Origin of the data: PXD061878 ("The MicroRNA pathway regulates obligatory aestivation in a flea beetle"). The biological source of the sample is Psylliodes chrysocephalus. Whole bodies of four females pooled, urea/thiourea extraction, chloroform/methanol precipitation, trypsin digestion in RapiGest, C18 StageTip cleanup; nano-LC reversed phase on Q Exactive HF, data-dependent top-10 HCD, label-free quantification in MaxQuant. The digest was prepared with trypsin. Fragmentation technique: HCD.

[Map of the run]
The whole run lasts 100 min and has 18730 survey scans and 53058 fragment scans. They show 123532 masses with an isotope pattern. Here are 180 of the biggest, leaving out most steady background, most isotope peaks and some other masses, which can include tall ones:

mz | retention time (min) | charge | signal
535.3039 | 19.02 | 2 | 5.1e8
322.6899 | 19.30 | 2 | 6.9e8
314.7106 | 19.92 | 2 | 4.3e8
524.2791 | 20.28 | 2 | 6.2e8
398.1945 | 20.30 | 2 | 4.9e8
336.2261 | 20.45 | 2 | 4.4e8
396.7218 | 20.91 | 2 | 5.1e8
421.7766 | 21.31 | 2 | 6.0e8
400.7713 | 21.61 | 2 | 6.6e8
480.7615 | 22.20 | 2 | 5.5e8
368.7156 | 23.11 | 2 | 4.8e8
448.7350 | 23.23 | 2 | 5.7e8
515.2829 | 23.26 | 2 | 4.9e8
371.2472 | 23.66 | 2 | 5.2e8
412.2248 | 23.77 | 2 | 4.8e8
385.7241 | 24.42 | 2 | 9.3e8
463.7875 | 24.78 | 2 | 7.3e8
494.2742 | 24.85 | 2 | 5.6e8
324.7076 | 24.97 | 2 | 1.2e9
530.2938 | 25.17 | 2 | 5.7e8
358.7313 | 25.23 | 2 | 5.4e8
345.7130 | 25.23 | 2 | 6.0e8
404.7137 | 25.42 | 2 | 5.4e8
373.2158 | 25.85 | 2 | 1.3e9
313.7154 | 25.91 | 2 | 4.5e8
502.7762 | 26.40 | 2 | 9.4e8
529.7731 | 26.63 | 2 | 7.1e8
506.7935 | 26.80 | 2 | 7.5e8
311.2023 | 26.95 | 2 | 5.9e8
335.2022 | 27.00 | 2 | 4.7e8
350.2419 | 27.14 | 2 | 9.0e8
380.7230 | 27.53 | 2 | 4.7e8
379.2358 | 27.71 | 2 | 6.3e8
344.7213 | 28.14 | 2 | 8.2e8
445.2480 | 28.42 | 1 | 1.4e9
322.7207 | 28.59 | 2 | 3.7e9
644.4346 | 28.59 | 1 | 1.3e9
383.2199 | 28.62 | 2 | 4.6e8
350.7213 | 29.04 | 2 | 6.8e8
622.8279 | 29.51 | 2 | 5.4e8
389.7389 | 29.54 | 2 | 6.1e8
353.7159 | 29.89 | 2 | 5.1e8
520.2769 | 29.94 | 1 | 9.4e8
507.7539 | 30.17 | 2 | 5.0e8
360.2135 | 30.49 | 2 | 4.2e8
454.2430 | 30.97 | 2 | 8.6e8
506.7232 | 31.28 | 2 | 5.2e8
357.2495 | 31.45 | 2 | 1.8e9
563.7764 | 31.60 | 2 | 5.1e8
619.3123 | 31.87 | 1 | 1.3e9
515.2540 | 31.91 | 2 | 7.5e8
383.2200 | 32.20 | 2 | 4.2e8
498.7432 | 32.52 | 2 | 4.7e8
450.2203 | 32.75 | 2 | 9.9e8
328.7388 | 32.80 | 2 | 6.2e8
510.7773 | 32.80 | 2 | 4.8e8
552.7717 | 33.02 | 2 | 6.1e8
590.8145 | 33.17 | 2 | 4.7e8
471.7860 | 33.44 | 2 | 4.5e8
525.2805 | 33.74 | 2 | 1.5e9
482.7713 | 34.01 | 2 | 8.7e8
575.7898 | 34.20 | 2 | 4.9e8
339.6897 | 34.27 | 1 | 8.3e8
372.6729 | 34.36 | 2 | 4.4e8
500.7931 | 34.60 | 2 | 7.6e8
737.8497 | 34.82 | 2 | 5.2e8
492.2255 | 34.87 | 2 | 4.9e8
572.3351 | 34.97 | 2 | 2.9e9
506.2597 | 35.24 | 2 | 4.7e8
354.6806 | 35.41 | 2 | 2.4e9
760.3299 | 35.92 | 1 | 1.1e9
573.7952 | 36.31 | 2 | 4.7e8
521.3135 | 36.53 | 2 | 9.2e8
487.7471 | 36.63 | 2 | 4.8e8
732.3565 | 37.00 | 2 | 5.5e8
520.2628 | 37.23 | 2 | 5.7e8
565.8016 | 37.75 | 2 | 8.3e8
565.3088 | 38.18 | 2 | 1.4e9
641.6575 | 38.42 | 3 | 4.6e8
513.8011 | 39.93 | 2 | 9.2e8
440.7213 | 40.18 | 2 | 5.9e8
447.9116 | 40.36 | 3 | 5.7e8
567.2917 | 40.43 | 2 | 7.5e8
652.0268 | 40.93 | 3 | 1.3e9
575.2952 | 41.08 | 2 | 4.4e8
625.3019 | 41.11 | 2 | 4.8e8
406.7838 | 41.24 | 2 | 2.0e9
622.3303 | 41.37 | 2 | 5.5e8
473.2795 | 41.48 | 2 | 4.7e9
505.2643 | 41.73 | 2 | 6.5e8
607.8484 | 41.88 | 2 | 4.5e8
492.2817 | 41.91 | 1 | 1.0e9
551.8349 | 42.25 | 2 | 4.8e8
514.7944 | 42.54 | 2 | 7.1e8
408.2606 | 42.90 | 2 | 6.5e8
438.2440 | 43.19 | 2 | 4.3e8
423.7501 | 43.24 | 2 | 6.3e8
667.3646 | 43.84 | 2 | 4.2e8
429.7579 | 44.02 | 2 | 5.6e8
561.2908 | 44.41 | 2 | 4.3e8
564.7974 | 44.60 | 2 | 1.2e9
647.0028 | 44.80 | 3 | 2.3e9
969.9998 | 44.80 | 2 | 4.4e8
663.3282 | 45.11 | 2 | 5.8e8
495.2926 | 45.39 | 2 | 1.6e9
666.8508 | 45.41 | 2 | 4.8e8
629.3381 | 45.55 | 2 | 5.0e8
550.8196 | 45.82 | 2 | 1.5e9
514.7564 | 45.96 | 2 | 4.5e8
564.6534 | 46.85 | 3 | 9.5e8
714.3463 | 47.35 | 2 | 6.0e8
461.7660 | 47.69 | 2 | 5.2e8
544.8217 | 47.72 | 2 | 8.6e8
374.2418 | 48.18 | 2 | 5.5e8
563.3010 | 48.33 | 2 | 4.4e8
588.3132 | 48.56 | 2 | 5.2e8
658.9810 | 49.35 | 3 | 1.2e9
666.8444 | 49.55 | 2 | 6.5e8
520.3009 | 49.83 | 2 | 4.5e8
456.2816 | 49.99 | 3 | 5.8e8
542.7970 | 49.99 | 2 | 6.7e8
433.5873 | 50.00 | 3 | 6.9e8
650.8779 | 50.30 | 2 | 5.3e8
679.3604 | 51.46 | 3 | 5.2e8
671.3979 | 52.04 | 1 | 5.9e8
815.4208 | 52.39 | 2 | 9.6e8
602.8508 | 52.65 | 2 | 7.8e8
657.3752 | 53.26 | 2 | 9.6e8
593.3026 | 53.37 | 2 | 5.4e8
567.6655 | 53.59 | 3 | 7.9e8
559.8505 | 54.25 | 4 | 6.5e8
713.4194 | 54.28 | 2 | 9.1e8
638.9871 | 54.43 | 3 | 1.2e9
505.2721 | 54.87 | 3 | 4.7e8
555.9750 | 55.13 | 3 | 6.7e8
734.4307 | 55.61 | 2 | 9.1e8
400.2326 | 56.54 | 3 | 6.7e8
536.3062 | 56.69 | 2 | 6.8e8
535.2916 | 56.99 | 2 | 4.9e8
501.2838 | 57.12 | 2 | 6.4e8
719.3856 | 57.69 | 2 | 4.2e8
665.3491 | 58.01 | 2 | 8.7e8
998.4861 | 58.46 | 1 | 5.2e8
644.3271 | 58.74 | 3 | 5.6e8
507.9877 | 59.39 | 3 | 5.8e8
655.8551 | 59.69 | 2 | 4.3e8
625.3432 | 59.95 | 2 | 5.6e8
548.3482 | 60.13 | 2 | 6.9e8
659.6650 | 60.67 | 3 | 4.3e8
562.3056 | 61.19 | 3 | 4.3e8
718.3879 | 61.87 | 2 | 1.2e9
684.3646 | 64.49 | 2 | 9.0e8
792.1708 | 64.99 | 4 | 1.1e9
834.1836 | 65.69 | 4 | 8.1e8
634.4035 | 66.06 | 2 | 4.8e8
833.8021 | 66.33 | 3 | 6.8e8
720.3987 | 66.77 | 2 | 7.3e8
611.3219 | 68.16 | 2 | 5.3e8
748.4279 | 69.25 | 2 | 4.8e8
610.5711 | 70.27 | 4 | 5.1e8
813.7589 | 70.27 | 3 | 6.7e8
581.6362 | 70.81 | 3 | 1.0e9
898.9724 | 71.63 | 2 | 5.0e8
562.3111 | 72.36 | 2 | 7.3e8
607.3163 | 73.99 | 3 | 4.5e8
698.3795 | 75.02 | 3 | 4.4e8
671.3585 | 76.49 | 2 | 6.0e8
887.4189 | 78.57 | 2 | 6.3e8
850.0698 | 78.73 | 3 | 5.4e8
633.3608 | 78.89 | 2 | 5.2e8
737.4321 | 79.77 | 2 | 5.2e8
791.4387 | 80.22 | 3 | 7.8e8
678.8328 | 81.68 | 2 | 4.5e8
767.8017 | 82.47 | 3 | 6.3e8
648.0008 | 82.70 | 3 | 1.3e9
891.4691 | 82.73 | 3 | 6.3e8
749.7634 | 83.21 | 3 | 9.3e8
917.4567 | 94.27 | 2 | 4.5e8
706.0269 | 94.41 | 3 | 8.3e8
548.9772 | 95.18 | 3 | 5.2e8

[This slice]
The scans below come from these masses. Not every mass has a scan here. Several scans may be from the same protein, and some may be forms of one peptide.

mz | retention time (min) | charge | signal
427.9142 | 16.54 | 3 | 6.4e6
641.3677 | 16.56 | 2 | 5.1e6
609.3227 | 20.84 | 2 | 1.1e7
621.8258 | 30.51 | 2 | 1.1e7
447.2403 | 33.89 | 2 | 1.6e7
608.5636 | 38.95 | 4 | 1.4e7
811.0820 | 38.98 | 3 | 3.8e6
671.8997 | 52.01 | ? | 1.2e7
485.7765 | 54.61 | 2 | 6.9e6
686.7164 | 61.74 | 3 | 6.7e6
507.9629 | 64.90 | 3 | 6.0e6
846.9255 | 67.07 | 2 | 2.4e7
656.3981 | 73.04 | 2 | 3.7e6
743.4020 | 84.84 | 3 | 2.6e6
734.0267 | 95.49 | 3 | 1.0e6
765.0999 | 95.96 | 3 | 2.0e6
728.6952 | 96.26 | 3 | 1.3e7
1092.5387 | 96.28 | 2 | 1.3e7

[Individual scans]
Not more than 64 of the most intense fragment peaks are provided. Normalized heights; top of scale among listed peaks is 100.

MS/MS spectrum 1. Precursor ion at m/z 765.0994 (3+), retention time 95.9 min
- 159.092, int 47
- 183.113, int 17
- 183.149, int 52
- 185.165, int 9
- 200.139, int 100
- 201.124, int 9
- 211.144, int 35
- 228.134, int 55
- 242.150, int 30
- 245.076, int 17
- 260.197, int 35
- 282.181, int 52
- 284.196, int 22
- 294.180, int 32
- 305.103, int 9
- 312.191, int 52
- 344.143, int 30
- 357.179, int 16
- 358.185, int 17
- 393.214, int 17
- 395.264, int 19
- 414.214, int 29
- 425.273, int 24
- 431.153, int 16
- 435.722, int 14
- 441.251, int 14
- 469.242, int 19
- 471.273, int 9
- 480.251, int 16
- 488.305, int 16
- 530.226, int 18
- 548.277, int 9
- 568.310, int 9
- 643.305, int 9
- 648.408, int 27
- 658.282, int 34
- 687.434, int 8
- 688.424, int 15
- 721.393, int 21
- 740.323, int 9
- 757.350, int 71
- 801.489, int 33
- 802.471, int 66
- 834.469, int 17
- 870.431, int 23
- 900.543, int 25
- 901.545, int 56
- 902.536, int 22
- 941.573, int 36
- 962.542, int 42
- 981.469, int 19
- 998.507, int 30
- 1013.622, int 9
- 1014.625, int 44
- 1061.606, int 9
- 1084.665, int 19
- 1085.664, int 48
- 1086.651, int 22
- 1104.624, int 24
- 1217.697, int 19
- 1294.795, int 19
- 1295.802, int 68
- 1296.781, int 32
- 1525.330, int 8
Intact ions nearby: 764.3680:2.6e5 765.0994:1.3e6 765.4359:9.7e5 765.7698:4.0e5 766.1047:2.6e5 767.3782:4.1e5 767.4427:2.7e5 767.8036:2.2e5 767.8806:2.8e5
Ions assigned: immonium W (159.092); int(SL-H2O) (183.113); int(PL-CO) (183.149); a2 (200.139); int(SL) (201.124); int(PL) (211.144); b2 (228.134); int(IQ) (242.150); int(DE) (245.076); y2 (260.197); int(PLA) (282.181); int(ALV) (284.196); int(DEV) (344.143); int(PLAL) (395.264); b3 (414.214); int(WDE) (431.153); y4-NH3 (471.273); y4 (488.305); int(WDEV) (530.226); y12++ (648.408); b5 (658.282); y6 (688.424); b6-NH3 (740.323); b6 (757.350); y7 (802.471); b7 (870.431); y8 (901.545); b8-NH3 (981.469); b8 (998.507); y9 (1014.625); y10 (1085.664); y12 (1295.802)
First choice: NLWDEVIQPLALVNSLLDIK
Confidence: near certain
Alternative assignments: none

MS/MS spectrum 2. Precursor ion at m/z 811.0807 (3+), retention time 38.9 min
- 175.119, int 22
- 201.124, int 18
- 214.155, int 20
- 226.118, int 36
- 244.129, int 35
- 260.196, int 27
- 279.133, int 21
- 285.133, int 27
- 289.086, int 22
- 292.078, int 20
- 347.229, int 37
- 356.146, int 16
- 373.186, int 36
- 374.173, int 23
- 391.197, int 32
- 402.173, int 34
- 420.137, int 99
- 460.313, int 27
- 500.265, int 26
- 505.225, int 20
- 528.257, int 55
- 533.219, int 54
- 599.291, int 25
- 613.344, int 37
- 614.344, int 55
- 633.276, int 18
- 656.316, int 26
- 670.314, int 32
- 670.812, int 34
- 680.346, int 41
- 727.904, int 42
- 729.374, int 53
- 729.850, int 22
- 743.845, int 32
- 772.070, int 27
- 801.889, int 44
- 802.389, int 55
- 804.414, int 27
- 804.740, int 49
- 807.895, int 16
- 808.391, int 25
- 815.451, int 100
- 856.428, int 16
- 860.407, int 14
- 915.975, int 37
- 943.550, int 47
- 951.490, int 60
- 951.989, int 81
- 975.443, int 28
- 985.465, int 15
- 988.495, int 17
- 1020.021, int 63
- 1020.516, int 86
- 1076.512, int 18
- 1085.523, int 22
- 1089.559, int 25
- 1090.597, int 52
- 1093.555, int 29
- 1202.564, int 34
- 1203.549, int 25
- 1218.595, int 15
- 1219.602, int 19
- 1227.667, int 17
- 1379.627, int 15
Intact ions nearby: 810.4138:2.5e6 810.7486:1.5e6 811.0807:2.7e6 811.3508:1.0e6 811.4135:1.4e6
Ions assigned: int(IS) (201.124); b2-H2O (226.118); b2 (244.129); y2 (260.196); int(FH) (285.133); y3 (347.229); int(PEE) (356.146); b3-H2O (373.186); b3-NH3 (374.173); b3 (391.197); y4 (460.313); a4 (500.265); b4 (528.257); b5 (599.291); y10++ (614.344); b11++ (670.314); b11++ isotope (670.812); y17+++ (680.346); y12++ (727.904); y18+++ (729.374); b12++ (743.845); y19+++ (772.070); p-H2O+++ (804.414); p-NH3+++ (804.740); b13++ (807.895); b13++ isotope (808.391); y7 (815.451); b14++ (856.428); b7 (860.407); y15++ (915.975); y8 (943.550); y16++ (951.490); y16++ isotope (951.989); b8 (975.443); b16++ (985.465); y17++ (1020.021); y17++ isotope (1020.516); b18-H2O++ (1076.512); b18++ (1085.523); y18++ (1093.555); b10 (1202.564); y10 (1227.667)
First choice: DKFHANFDVQHFKPEEISIK with an M+2 precursor
Confidence: near certain
Alternative assignments: none

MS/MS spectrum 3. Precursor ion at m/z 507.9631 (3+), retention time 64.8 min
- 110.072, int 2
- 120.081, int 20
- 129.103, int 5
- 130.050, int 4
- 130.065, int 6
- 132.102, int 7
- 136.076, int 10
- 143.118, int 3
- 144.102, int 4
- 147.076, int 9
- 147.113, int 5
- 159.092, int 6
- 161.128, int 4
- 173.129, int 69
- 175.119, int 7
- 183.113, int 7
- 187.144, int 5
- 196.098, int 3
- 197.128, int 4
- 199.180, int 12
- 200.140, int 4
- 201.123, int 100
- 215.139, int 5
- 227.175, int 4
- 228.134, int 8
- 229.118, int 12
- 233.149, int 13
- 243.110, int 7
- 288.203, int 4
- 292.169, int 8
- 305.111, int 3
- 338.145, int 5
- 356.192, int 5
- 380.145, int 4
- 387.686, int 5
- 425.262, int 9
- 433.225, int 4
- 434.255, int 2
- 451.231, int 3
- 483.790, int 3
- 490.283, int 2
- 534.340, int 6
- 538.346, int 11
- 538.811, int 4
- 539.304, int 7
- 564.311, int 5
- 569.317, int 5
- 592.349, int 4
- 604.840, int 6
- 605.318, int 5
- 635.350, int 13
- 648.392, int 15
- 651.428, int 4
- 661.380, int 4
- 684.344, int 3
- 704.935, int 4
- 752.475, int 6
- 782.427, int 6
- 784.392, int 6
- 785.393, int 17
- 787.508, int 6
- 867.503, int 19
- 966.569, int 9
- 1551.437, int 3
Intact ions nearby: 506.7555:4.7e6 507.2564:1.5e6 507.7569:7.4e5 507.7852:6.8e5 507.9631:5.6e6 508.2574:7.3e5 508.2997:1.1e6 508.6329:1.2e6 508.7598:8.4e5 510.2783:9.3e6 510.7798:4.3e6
Ions assigned: immonium H (110.072); a2 (173.129); y1 (175.119); b2-H2O (183.113); int(TI-CO) (187.144); int(TI-H2O) (197.128); int(IL-CO) (199.180); int(LN-CO) (200.140); b2 (201.123); int(TI) (215.139); int(IL) (227.175); int(LN) (228.134); int(NQ) (243.110); y2 (288.203); int(LNQ) (356.192); y3 (425.262); y7++ (434.255); y8++ (483.790); y4 (538.346); y9-H2O++ (538.811); y9-NH3++ (539.304); y10++ (604.840); y5 (651.428); y11++ (661.380); y6 (752.475); y7 (867.503); y8 (966.569)
First choice: SILNQVDTILHIR
Confidence: near certain
Alternative assignments: none

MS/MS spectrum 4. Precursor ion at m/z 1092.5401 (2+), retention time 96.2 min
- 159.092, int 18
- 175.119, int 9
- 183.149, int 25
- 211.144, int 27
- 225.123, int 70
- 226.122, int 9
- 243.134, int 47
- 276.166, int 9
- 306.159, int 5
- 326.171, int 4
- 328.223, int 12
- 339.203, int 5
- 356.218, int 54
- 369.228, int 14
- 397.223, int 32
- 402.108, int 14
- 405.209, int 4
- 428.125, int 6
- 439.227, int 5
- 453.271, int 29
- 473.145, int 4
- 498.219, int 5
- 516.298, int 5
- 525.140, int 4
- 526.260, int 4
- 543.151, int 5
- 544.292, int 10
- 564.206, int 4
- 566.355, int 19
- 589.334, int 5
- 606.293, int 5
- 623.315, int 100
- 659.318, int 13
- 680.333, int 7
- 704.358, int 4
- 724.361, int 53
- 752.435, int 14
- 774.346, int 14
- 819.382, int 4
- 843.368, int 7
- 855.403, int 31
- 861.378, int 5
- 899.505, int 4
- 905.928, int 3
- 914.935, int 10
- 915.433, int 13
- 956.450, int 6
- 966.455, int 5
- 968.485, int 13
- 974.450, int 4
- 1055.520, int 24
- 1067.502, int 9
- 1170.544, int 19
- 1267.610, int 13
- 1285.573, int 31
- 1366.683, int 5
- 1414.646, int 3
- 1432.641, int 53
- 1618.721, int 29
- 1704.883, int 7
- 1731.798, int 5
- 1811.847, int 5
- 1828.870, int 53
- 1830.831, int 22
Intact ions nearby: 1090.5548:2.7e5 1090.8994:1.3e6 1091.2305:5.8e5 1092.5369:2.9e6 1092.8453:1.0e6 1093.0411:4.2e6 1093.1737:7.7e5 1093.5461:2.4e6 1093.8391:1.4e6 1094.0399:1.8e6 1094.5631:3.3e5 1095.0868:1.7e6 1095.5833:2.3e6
Ions assigned: immonium W (159.092); y1 (175.119); int(LP-CO) (183.149); int(LP) (211.144); b2-H2O (225.123); b2 (243.134); y2 (276.166); a3 (328.223); b3 (356.218); int(PLW) (397.223); y3 (439.227); b4 (453.271); y4 (526.260); int(PLWF) (544.292); int(WFDD) (564.206); b5 (566.355); y5-NH3 (606.293); y5 (623.315); int(PLWFD) (659.318); y6 (724.361); b6 (752.435); int(PLWFDD) (774.346); y7 (855.403); b7 (899.505); y15-H2O++ (905.928); y15++ (914.935); y15++ isotope (915.433); y8 (968.485); y9 (1055.520); y10 (1170.544); y11 (1285.573); y12 (1432.641); y13 (1618.721); y14 (1731.798); y15 (1828.870)
First choice: [Acetyl]-SLLPLWFDDSLMTPSYTR
Confidence: near certain
Alternative assignments: none

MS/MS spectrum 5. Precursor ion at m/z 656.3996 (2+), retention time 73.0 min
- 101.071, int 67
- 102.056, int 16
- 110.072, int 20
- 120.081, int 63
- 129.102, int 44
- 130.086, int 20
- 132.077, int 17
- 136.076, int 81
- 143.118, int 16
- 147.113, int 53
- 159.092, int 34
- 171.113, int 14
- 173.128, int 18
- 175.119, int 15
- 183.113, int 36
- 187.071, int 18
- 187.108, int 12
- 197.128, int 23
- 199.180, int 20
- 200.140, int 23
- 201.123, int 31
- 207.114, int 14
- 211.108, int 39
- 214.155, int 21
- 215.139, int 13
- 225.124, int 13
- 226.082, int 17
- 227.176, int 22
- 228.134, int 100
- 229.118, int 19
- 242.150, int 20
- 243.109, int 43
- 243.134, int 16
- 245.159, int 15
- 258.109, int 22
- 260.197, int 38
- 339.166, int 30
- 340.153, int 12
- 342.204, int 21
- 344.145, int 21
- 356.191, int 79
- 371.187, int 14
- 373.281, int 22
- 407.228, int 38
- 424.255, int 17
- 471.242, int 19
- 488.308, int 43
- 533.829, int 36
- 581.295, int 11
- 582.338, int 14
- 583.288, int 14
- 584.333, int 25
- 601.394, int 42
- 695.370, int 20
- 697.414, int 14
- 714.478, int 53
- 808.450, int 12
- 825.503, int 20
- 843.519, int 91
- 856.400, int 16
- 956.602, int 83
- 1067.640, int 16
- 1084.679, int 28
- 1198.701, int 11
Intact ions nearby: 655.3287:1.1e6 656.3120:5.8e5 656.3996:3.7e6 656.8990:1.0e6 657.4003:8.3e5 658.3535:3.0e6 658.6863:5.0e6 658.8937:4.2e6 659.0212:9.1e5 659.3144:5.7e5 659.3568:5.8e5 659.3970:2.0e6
Ions assigned: immonium Q (101.071); immonium E (102.056); y1-H2O (129.102); y1-NH3 (130.086); y1 (147.113); int(LL-CO) (199.180); a2 (200.140); int(LD-CO) (201.123); b2-NH3 (211.108); int(QL-CO) (214.155); int(LE-CO) (215.139); int(LE-H2O) (225.124); int(LL) (227.176); b2 (228.134); int(LD) (229.118); int(QL) (242.150); int(NQ) (243.109); int(LE) (243.134); y2 (260.197); b3-NH3 (339.166); int(LLD) (342.204); b3 (356.191); y3 (373.281); int(ELLD) (471.242); y4 (488.308); y9-H2O++ (533.829); b5-NH3 (581.295); y5 (601.394); y6 (714.478); y7-H2O (825.503); y7 (843.519); y8 (956.602); y9-NH3 (1067.640); y10 (1198.701)
First choice: LNQLELLDIIK
Confidence: near certain
Alternative assignments: none

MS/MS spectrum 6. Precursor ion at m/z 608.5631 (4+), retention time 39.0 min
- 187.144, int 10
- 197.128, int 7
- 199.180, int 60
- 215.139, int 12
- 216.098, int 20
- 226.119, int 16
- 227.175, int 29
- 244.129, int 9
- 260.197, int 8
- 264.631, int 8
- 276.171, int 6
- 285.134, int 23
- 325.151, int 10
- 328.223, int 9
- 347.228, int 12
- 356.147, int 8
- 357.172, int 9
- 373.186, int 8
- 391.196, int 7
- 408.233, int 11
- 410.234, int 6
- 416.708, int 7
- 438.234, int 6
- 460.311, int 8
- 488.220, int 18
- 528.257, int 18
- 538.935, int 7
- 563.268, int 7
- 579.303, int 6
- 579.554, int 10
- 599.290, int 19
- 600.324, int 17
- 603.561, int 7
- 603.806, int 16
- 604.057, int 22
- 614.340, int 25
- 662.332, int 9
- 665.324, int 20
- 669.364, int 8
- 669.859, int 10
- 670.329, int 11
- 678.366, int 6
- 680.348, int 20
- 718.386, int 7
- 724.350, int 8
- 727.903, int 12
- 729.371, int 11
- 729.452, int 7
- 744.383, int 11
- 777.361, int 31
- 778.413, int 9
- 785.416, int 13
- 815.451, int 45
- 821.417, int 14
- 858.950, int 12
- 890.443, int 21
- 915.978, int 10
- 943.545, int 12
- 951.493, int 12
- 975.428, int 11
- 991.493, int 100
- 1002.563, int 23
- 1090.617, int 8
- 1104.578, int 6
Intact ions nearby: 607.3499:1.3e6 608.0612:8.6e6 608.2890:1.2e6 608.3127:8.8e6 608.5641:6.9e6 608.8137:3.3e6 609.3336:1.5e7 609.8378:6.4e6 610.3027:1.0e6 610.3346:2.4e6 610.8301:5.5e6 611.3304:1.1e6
Ions assigned: b2-H2O (226.119); b2 (244.129); y2 (260.197); b4++ (264.631); int(KF) (276.171); int(FH) (285.134); y3 (347.228); int(PEE) (356.147); b6++ (357.172); b3-H2O (373.186); b3 (391.196); y7++ (408.233); y4 (460.311); b8++ (488.220); b4 (528.257); b13+++ (538.935); y19++++ (579.303); y19++++ isotope (579.554); b5 (599.290); p-H2O++++ (603.561); p-NH3++++ (603.806); p-NH3++++ isotope (604.057); y10++ (614.340); y11-H2O++ (669.364); y11-NH3++ (669.859); y11++ (678.366); y17+++ (680.348); y12++ (727.903); y18+++ (729.371); y13++ (785.416); y7 (815.451); y14++ (858.950); y15++ (915.978); y8 (943.545); y16++ (951.493); b8 (975.428); y9 (1090.617)
First choice: DKFHANFDVQHFKPEEISIK with an M+2 precursor
Confidence: near certain
Alternative assignments: none

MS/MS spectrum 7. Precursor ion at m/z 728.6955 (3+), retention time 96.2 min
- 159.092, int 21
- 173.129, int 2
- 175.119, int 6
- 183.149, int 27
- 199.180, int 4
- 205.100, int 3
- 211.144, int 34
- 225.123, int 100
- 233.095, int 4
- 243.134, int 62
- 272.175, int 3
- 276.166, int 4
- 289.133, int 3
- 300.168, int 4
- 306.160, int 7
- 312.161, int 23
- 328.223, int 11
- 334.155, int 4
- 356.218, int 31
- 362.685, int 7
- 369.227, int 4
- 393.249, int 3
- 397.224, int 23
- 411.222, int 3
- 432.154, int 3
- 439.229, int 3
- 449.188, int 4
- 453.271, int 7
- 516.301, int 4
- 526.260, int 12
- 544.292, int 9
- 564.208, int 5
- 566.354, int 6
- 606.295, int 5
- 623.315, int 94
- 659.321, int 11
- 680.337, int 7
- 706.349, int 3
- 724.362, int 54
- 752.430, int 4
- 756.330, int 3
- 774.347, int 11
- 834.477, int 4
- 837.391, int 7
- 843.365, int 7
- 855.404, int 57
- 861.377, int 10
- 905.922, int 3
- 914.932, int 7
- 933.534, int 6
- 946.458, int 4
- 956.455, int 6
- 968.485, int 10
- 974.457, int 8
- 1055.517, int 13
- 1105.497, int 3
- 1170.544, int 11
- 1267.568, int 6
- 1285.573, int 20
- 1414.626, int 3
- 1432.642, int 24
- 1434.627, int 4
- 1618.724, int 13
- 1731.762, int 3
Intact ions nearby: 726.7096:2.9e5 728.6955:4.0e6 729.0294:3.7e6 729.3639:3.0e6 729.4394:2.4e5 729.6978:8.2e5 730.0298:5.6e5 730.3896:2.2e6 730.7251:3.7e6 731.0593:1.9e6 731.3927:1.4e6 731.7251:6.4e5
Same neutral mass as scan 4, in a different charge state and at about the same time. Recurring here: that scan's y7, y8, y9, y10, y11, y12, y13 and y15++.
Ions assigned: immonium W (159.092); y1 (175.119); int(LP-CO) (183.149); int(MT-CO) (205.100); int(LP) (211.144); b2-H2O (225.123); int(MT) (233.095); b2 (243.134); int(LW-CO) (272.175); y2 (276.166); int(LW) (300.168); int(WF-CO) (306.160); y5++ (312.161); a3 (328.223); int(WF) (334.155); b3 (356.218); y6++ (362.685); int(PLW) (397.224); y3 (439.229); b4 (453.271); y4 (526.260); int(PLWF) (544.292); int(WFDD) (564.208); b5 (566.354); y5 (623.315); int(PLWFD) (659.321); y6-H2O (706.349); y6 (724.362); b6 (752.430); int(PLWFDD) (774.347); y7-H2O (837.391); y7 (855.404); y15-H2O++ (905.922); y15++ (914.932); y8 (968.485); y9 (1055.517); y10 (1170.544); y11-H2O (1267.568); y11 (1285.573); y12-H2O (1414.626); y12 (1432.642); y13 (1618.724)
First choice: [Acetyl]-SLLPLWFDDSLMTPSYTR
Confidence: near certain
Alternative assignments: none

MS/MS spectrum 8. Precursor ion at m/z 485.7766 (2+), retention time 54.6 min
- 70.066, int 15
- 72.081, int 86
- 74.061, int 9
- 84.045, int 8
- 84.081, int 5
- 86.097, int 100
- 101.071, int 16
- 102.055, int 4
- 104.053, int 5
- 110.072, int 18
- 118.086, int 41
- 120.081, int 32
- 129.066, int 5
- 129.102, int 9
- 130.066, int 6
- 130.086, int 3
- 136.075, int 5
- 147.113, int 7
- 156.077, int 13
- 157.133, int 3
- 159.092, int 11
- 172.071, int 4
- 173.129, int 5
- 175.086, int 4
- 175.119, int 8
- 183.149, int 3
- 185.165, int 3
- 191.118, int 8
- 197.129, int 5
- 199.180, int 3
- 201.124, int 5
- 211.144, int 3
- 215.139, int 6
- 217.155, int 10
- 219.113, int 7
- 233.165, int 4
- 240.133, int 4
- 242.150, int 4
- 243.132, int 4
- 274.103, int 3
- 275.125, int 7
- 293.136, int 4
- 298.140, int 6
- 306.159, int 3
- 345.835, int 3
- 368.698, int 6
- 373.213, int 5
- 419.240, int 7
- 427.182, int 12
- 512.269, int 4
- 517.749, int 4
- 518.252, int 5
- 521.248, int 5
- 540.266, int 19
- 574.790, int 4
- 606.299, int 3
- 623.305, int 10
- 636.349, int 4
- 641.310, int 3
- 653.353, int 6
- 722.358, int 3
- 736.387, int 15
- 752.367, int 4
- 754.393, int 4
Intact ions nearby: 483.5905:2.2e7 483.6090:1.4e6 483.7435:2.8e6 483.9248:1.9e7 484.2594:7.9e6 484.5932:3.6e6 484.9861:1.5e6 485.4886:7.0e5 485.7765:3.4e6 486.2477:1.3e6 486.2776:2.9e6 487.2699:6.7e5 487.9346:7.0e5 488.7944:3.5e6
Ions assigned: immonium P (70.066); immonium V (72.081); immonium T (74.061); immonium E-H2O (84.045); immonium L/I (86.097); immonium E (102.055); y1 (118.086); int(TV-CO) (173.129); a2 (183.149); int(IT-H2O) (197.129); int(TV) (201.124); b2 (211.144); int(IT) (215.139); y2 (217.155); int(EI) (243.132); int(PAE) (298.140); int(PAEE) (427.182); a5 (512.269); b5 (540.266); int(PAEEIT) (641.310); b6 (653.353); b7-H2O (736.387); b7 (754.393)
First choice: IPAEEITVV
Confidence: very likely
Alternative assignments: none

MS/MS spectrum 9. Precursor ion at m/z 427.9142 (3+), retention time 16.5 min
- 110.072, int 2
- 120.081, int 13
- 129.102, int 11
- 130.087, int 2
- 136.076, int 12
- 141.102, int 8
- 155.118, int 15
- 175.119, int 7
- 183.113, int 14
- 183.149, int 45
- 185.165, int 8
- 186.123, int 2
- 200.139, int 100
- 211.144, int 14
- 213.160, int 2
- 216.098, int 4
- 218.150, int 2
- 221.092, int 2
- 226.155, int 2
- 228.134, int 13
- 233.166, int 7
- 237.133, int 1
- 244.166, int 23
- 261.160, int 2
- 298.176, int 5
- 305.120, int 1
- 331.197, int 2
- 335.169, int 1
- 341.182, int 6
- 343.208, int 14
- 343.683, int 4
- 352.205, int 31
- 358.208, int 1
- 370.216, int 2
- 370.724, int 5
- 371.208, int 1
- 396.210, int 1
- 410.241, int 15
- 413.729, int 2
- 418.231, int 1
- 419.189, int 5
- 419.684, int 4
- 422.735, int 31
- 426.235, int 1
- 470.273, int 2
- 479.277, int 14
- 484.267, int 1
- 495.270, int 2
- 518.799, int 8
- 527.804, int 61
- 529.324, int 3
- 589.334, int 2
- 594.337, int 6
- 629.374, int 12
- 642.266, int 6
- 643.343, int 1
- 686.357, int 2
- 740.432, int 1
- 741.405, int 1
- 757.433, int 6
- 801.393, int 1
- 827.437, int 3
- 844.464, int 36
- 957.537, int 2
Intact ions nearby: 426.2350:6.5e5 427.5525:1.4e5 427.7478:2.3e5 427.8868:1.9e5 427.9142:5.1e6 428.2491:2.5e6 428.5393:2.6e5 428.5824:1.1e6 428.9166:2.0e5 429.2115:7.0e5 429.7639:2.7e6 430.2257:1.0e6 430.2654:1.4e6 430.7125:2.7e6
Ions assigned: y1 (175.119); int(IP-CO) (183.149); int(GK) (186.123); a2 (200.139); int(IP) (211.144); int(SQ) (216.098); int(KP) (226.155); b2 (228.134); int(PIS) (298.176); y3 (343.208); y10+++ (352.205); y7-H2O++ (370.216); y8-H2O++ (413.729); y8++ (422.735); int(PISQ) (426.235); y9++ (479.277); y10++ (527.804); y6 (629.374); y7 (757.433); y8-NH3 (827.437); y8 (844.464)
First choice: NIPISQTGKPAR
Confidence: near certain
Alternative assignments: none

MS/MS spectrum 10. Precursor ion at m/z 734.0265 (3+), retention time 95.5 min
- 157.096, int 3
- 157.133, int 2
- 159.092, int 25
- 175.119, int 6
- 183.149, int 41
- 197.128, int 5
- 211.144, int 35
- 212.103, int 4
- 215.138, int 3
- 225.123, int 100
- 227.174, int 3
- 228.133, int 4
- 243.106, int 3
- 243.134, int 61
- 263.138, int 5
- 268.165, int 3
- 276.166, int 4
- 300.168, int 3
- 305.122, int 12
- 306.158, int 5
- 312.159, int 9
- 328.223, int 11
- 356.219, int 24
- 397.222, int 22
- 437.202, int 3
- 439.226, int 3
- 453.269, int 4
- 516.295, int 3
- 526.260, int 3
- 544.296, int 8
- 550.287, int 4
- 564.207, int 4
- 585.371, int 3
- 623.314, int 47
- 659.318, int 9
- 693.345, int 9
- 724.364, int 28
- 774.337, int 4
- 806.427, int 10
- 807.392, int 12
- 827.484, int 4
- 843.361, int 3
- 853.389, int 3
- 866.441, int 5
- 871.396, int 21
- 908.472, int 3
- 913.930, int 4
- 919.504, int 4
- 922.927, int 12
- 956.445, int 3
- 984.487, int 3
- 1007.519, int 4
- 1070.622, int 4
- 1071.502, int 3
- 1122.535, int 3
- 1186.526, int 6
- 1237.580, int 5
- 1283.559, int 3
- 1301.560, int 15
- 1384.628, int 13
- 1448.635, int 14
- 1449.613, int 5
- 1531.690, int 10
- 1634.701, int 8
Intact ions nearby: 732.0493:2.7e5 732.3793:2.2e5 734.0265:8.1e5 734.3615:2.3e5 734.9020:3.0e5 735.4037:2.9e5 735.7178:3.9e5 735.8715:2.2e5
Compared with scan 4, this peptide measures about 15.99 Da heavier. Recurring here: that scan's b3, b4, y1, y2, y3, y4, y5 and y6. Moved by the same mass: that scan's y7 to 871.396, y8 to 984.487, y9 to 1071.502, y10 to 1186.526, y11 to 1301.560.
Ions assigned: immonium W (159.092); y1 (175.119); int(LP-CO) (183.149); int(LP) (211.144); a2 (215.138); b2-H2O (225.123); int(LL) (227.174); b2 (243.134); y2 (276.166); int(LW) (300.168); y5++ (312.159); a3 (328.223); b3 (356.219); int(PLW) (397.222); y3 (439.226); b4 (453.269); y4 (526.260); int(WFDD) (564.207); y5 (623.314); int(PLWFD) (659.318); y6 (724.364); y7-CH4SO (807.392); y7-H2O (853.389); y7 (871.396); y15-H2O++ (913.930); y15++ (922.927); y8 (984.487); y9-CH4SO (1007.519); y9 (1071.502); y10-CH4SO (1122.535); y10 (1186.526); y11-H2O (1283.559); y11 (1301.560); y12-CH4SO (1384.628); y12 (1448.635); y13 (1634.701)
First choice: [Acetyl]-SLLPLWFDDSLM[Oxidation]TPSYTR
Confidence: near certain
Alternative assignments: none

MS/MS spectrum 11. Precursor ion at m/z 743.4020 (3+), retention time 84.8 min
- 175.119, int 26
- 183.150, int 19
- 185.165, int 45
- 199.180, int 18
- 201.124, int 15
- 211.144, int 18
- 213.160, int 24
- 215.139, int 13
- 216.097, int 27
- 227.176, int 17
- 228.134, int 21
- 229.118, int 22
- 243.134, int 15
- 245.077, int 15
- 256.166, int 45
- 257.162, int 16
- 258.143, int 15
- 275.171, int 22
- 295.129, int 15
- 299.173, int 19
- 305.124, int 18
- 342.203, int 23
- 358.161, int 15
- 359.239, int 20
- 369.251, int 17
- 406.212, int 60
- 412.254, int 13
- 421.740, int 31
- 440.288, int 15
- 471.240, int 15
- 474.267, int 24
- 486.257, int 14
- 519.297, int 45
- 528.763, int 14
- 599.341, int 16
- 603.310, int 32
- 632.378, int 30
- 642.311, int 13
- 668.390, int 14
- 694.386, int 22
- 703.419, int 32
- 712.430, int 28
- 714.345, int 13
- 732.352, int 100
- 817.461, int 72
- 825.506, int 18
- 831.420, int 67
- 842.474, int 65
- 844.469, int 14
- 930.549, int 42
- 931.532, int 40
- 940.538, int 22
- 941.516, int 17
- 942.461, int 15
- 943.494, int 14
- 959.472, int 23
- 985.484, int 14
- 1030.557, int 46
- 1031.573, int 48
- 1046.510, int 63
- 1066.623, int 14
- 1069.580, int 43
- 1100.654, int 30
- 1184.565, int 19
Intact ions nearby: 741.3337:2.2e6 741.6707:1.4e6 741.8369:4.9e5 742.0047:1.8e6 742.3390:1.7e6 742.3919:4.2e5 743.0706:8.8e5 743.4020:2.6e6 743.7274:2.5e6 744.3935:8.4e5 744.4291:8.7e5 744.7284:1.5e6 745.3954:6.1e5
Ions assigned: a2 (185.165); b2 (213.160); y2-H2O (257.162); y2-NH3 (258.143); y2 (275.171); int(LNA) (299.173); y3 (406.212); int(LLNA) (412.254); y4 (519.297); y5 (632.378); b6 (642.311); y6 (703.419); y7 (817.461); y8 (930.549); y18-H2O++ (941.516); b9 (985.484); y10 (1100.654)
First choice: VLDDAQTIEAAGLLNAIIMQK with an M+1 precursor
Confidence: near certain
Alternative assignments: none

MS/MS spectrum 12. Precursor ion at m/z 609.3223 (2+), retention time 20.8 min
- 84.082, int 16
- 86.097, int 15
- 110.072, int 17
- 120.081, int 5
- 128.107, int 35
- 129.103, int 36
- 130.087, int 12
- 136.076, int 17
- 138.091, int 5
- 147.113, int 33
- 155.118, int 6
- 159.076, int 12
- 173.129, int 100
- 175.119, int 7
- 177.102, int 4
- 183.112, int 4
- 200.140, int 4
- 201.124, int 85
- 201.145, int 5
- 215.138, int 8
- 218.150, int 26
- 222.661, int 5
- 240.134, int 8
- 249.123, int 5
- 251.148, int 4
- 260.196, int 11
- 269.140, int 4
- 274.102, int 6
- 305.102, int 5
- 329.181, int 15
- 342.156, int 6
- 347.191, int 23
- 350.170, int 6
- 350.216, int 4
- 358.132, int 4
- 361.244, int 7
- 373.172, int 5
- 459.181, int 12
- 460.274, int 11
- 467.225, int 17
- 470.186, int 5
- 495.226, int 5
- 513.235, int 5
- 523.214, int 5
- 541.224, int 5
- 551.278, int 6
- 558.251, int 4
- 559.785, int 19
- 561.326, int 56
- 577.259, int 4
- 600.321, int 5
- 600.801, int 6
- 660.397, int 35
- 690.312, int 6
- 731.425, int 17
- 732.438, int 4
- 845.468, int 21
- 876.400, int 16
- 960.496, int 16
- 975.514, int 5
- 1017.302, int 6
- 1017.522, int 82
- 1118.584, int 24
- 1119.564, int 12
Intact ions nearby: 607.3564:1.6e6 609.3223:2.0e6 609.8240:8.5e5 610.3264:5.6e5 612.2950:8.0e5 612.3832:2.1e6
Ions assigned: immonium K-NH3 (84.082); immonium L/I (86.097); y1-H2O (129.103); y1-NH3 (130.087); y1 (147.113); int(TG) (159.076); a2 (173.129); b2-H2O (183.112); y2-H2O (200.140); b2 (201.124); int(TI) (215.138); y2 (218.150); b3-H2O (240.134); int(TGD) (274.102); y3-H2O (329.181); y3 (347.191); int(GDNA) (358.132); b4 (373.172); y4 (460.274); b5-NH3 (470.186); b6-NH3 (541.224); y11-NH3++ (551.278); b6 (558.251); y11++ (559.785); y5 (561.326); p-H2O++ (600.321); p-NH3++ (600.801); y6 (660.397); y7 (731.425); y8 (845.468); y9 (960.496); y10 (1017.522); y11 (1118.584)
First choice: VTGDNAVTIEAK
Confidence: near certain
Alternative assignments: none

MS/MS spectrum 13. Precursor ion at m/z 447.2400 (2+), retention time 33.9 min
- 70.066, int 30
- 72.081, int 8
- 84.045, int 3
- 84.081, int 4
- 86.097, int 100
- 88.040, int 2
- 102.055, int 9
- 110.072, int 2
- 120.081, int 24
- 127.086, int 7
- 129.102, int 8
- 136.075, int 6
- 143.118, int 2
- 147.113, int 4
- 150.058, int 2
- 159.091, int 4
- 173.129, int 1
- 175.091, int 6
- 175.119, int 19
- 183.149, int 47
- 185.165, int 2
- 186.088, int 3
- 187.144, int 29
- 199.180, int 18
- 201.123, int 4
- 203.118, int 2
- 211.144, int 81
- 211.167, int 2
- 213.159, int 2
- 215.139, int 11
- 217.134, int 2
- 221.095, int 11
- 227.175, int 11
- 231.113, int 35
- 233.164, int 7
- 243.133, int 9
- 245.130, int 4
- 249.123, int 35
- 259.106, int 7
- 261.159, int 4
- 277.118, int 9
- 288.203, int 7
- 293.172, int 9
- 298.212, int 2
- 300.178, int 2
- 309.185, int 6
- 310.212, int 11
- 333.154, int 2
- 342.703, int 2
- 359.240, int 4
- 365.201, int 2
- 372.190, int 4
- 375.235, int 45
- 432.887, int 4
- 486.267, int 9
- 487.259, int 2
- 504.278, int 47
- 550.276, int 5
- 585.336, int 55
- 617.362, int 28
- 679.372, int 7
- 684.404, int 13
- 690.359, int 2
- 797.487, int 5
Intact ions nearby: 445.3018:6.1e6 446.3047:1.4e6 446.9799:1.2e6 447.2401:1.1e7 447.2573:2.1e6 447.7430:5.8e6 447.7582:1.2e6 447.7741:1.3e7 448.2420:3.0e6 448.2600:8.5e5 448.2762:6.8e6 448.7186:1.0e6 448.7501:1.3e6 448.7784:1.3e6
Ions assigned: immonium E-H2O (84.045); immonium L/I (86.097); a1 (102.055); immonium F (120.081); int(SI-CO) (173.129); y1 (175.119); int(SI) (201.123); int(LE-CO) (215.139); int(FL-CO) (233.164); int(LE) (243.133); a2 (249.123); b2-H2O (259.106); int(FL) (261.159); b2 (277.118); y2 (288.203); y5-H2O++ (300.178); y5++ (309.185); b3-H2O (372.190); y3 (375.235); y4-H2O (486.267); y4 (504.278); y5 (617.362)
First choice: EFLESIR
Confidence: near certain
Alternative assignments: none

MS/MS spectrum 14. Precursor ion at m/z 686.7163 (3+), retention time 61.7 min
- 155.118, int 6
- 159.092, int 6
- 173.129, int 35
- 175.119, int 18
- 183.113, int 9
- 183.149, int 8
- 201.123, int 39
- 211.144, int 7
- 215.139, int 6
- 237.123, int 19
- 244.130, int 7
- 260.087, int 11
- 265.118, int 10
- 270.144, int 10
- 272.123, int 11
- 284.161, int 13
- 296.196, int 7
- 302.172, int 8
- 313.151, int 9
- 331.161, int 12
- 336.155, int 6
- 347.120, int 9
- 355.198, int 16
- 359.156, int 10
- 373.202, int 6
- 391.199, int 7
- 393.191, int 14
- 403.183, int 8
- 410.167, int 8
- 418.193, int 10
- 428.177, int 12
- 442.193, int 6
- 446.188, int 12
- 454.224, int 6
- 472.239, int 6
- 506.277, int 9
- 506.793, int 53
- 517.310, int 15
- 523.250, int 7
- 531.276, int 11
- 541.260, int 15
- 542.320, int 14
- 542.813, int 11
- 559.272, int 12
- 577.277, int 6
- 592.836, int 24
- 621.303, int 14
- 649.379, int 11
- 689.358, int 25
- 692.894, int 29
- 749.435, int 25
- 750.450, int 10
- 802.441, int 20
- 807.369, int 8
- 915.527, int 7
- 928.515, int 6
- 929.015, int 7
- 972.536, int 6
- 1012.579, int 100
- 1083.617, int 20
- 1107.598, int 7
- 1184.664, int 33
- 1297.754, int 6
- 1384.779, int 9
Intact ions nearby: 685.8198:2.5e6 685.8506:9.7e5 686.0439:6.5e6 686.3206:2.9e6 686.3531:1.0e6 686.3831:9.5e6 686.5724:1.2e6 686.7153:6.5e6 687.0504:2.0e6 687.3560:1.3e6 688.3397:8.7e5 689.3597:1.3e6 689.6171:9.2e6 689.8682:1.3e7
Ions assigned: a2 (173.129); y1 (175.119); b2-H2O (183.113); int(PI-CO) (183.149); b2 (201.123); int(PI) (211.144); int(IT) (215.139); int(DK) (244.130); int(SDG) (260.087); b3-H2O (270.144); int(DGV) (272.123); int(SIT-H2O) (284.161); int(SIT) (302.172); int(SSDG) (347.120); int(SDGV) (359.156); b4 (403.183); b5-H2O (442.193); y9++ (506.793); y4 (517.310); a6 (531.276); b6-H2O (541.260); b6 (559.272); y11++ (592.836); y12++ (649.379); y6 (689.358); y13++ (692.894); y14++ (749.435); y7 (802.441); y8 (915.527); y18++ (928.515); y18++ isotope (929.015); y9 (1012.579); y10 (1083.617); y11 (1184.664); y12 (1297.754); y13 (1384.779)
First choice: LSSDGVLSITAPIIGDKVDR with an M+2 precursor
Confidence: near certain
Alternative assignments: none

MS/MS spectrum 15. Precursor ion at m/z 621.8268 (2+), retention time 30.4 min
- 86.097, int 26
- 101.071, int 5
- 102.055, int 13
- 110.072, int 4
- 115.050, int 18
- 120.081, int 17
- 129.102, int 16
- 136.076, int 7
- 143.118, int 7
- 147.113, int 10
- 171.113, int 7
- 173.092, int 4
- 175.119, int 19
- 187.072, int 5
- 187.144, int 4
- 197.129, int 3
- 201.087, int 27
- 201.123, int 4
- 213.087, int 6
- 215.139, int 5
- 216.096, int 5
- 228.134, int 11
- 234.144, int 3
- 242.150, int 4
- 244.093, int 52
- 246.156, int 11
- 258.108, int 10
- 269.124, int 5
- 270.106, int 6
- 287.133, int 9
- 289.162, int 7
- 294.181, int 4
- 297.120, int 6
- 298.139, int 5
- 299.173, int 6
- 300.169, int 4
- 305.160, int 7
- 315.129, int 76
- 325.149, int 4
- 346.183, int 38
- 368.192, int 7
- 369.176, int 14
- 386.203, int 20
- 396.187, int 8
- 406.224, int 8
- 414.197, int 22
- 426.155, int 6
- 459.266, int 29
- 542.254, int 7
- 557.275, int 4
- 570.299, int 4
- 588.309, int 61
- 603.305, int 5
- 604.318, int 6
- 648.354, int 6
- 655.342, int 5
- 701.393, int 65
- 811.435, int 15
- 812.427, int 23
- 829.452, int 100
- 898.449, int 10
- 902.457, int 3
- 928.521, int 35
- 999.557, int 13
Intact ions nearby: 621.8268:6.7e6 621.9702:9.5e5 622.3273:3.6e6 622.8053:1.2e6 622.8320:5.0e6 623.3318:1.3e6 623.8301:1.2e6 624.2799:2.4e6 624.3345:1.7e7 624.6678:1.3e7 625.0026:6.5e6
Ions assigned: immonium L/I (86.097); immonium Q (101.071); immonium E (102.055); b2 (115.050); int(AV-CO) (143.118); int(AV) (171.113); int(EA-CO) (173.092); y1 (175.119); int(GE) (187.072); int(EA) (201.087); a3 (216.096); int(VQ) (228.134); int(QI) (242.150); b3 (244.093); int(GEA) (258.108); a4 (287.133); y3 (289.162); b4-H2O (297.120); int(AVQ) (299.173); b4 (315.129); y4 (346.183); a5 (386.203); b5-H2O (396.187); y8-H2O++ (406.224); b5 (414.197); y5 (459.266); b6 (542.254); y6-H2O (570.299); y6 (588.309); b7 (655.342); y7 (701.393); y8-H2O (811.435); y8-NH3 (812.427); y8 (829.452); y9 (928.521); y10 (999.557)
First choice: GGEAVQIEIGGGR
Confidence: near certain
Alternative assignments: none

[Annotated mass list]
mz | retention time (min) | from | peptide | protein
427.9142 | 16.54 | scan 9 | NIPISQTGKPAR | SHSP domain-containing protein (A0A9P0CUG8)
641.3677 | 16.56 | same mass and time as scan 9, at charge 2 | NIPISQTGKPAR | SHSP domain-containing protein (A0A9P0CUG8)
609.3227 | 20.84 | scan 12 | VTGDNAVTIEAK | SHSP domain-containing protein (A0A9P0CUG8)
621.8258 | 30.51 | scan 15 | GGEAVQIEIGGGR | Reelin domain-containing protein (A0A9P0CTB3)
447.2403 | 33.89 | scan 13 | EFLESIR | NSFL1 cofactor p47 (A0A9P0CI14)
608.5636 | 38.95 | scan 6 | DKFHANFDVQHFKPEEISIK with an M+2 precursor | SHSP domain-containing protein (A0A9P0CUG8)
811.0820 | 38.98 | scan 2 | DKFHANFDVQHFKPEEISIK with an M+2 precursor | SHSP domain-containing protein (A0A9P0CUG8)
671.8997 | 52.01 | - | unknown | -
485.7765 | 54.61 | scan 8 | IPAEEITVV | Reelin domain-containing protein (A0A9P0CTB3)
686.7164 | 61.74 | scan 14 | LSSDGVLSITAPIIGDKVDR with an M+2 precursor | SHSP domain-containing protein (A0A9P0CUG8)
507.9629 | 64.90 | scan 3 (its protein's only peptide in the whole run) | SILNQVDTILHIR | H15 domain-containing protein (A0A9P0CYG2) (rests on one peptide)
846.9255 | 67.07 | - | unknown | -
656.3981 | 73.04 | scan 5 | LNQLELLDIIK | DUF4781 domain-containing protein (A0A9P0D4F9)
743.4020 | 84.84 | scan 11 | VLDDAQTIEAAGLLNAIIMQK with an M+1 precursor | NSFL1 cofactor p47 (A0A9P0CI14)
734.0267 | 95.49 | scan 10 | [Acetyl]-SLLPLWFDDSLM[Oxidation]TPSYTR | SHSP domain-containing protein (A0A9P0CUG8)
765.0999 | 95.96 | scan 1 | NLWDEVIQPLALVNSLLDIK | SHSP domain-containing protein (A0A9P0CUG8)
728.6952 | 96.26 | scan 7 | [Acetyl]-SLLPLWFDDSLMTPSYTR | SHSP domain-containing protein (A0A9P0CUG8)
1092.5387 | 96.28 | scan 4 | [Acetyl]-SLLPLWFDDSLMTPSYTR | SHSP domain-containing protein (A0A9P0CUG8)

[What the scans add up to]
- Scans 1, 2, 4, 6, 7, 9, 10, 12 and 14: 6 peptides of SHSP domain-containing protein (PSYICH_LOCUS5558, A0A9P0CUG8). These scans cover residues 2-19, 26-45, 64-95 and 129-160 of its 170 residues.
- Scans 8 and 15: 2 peptides of Reelin domain-containing protein (PSYICH_LOCUS9576, A0A9P0CTB3). These scans cover residues 60-72 and 153-161 of its 161 residues.
- Scans 11 and 13: 2 peptides of NSFL1 cofactor p47 (PSYICH_LOCUS3649, A0A9P0CI14). These scans cover residues 206-212 and 343-363 of its 365 residues.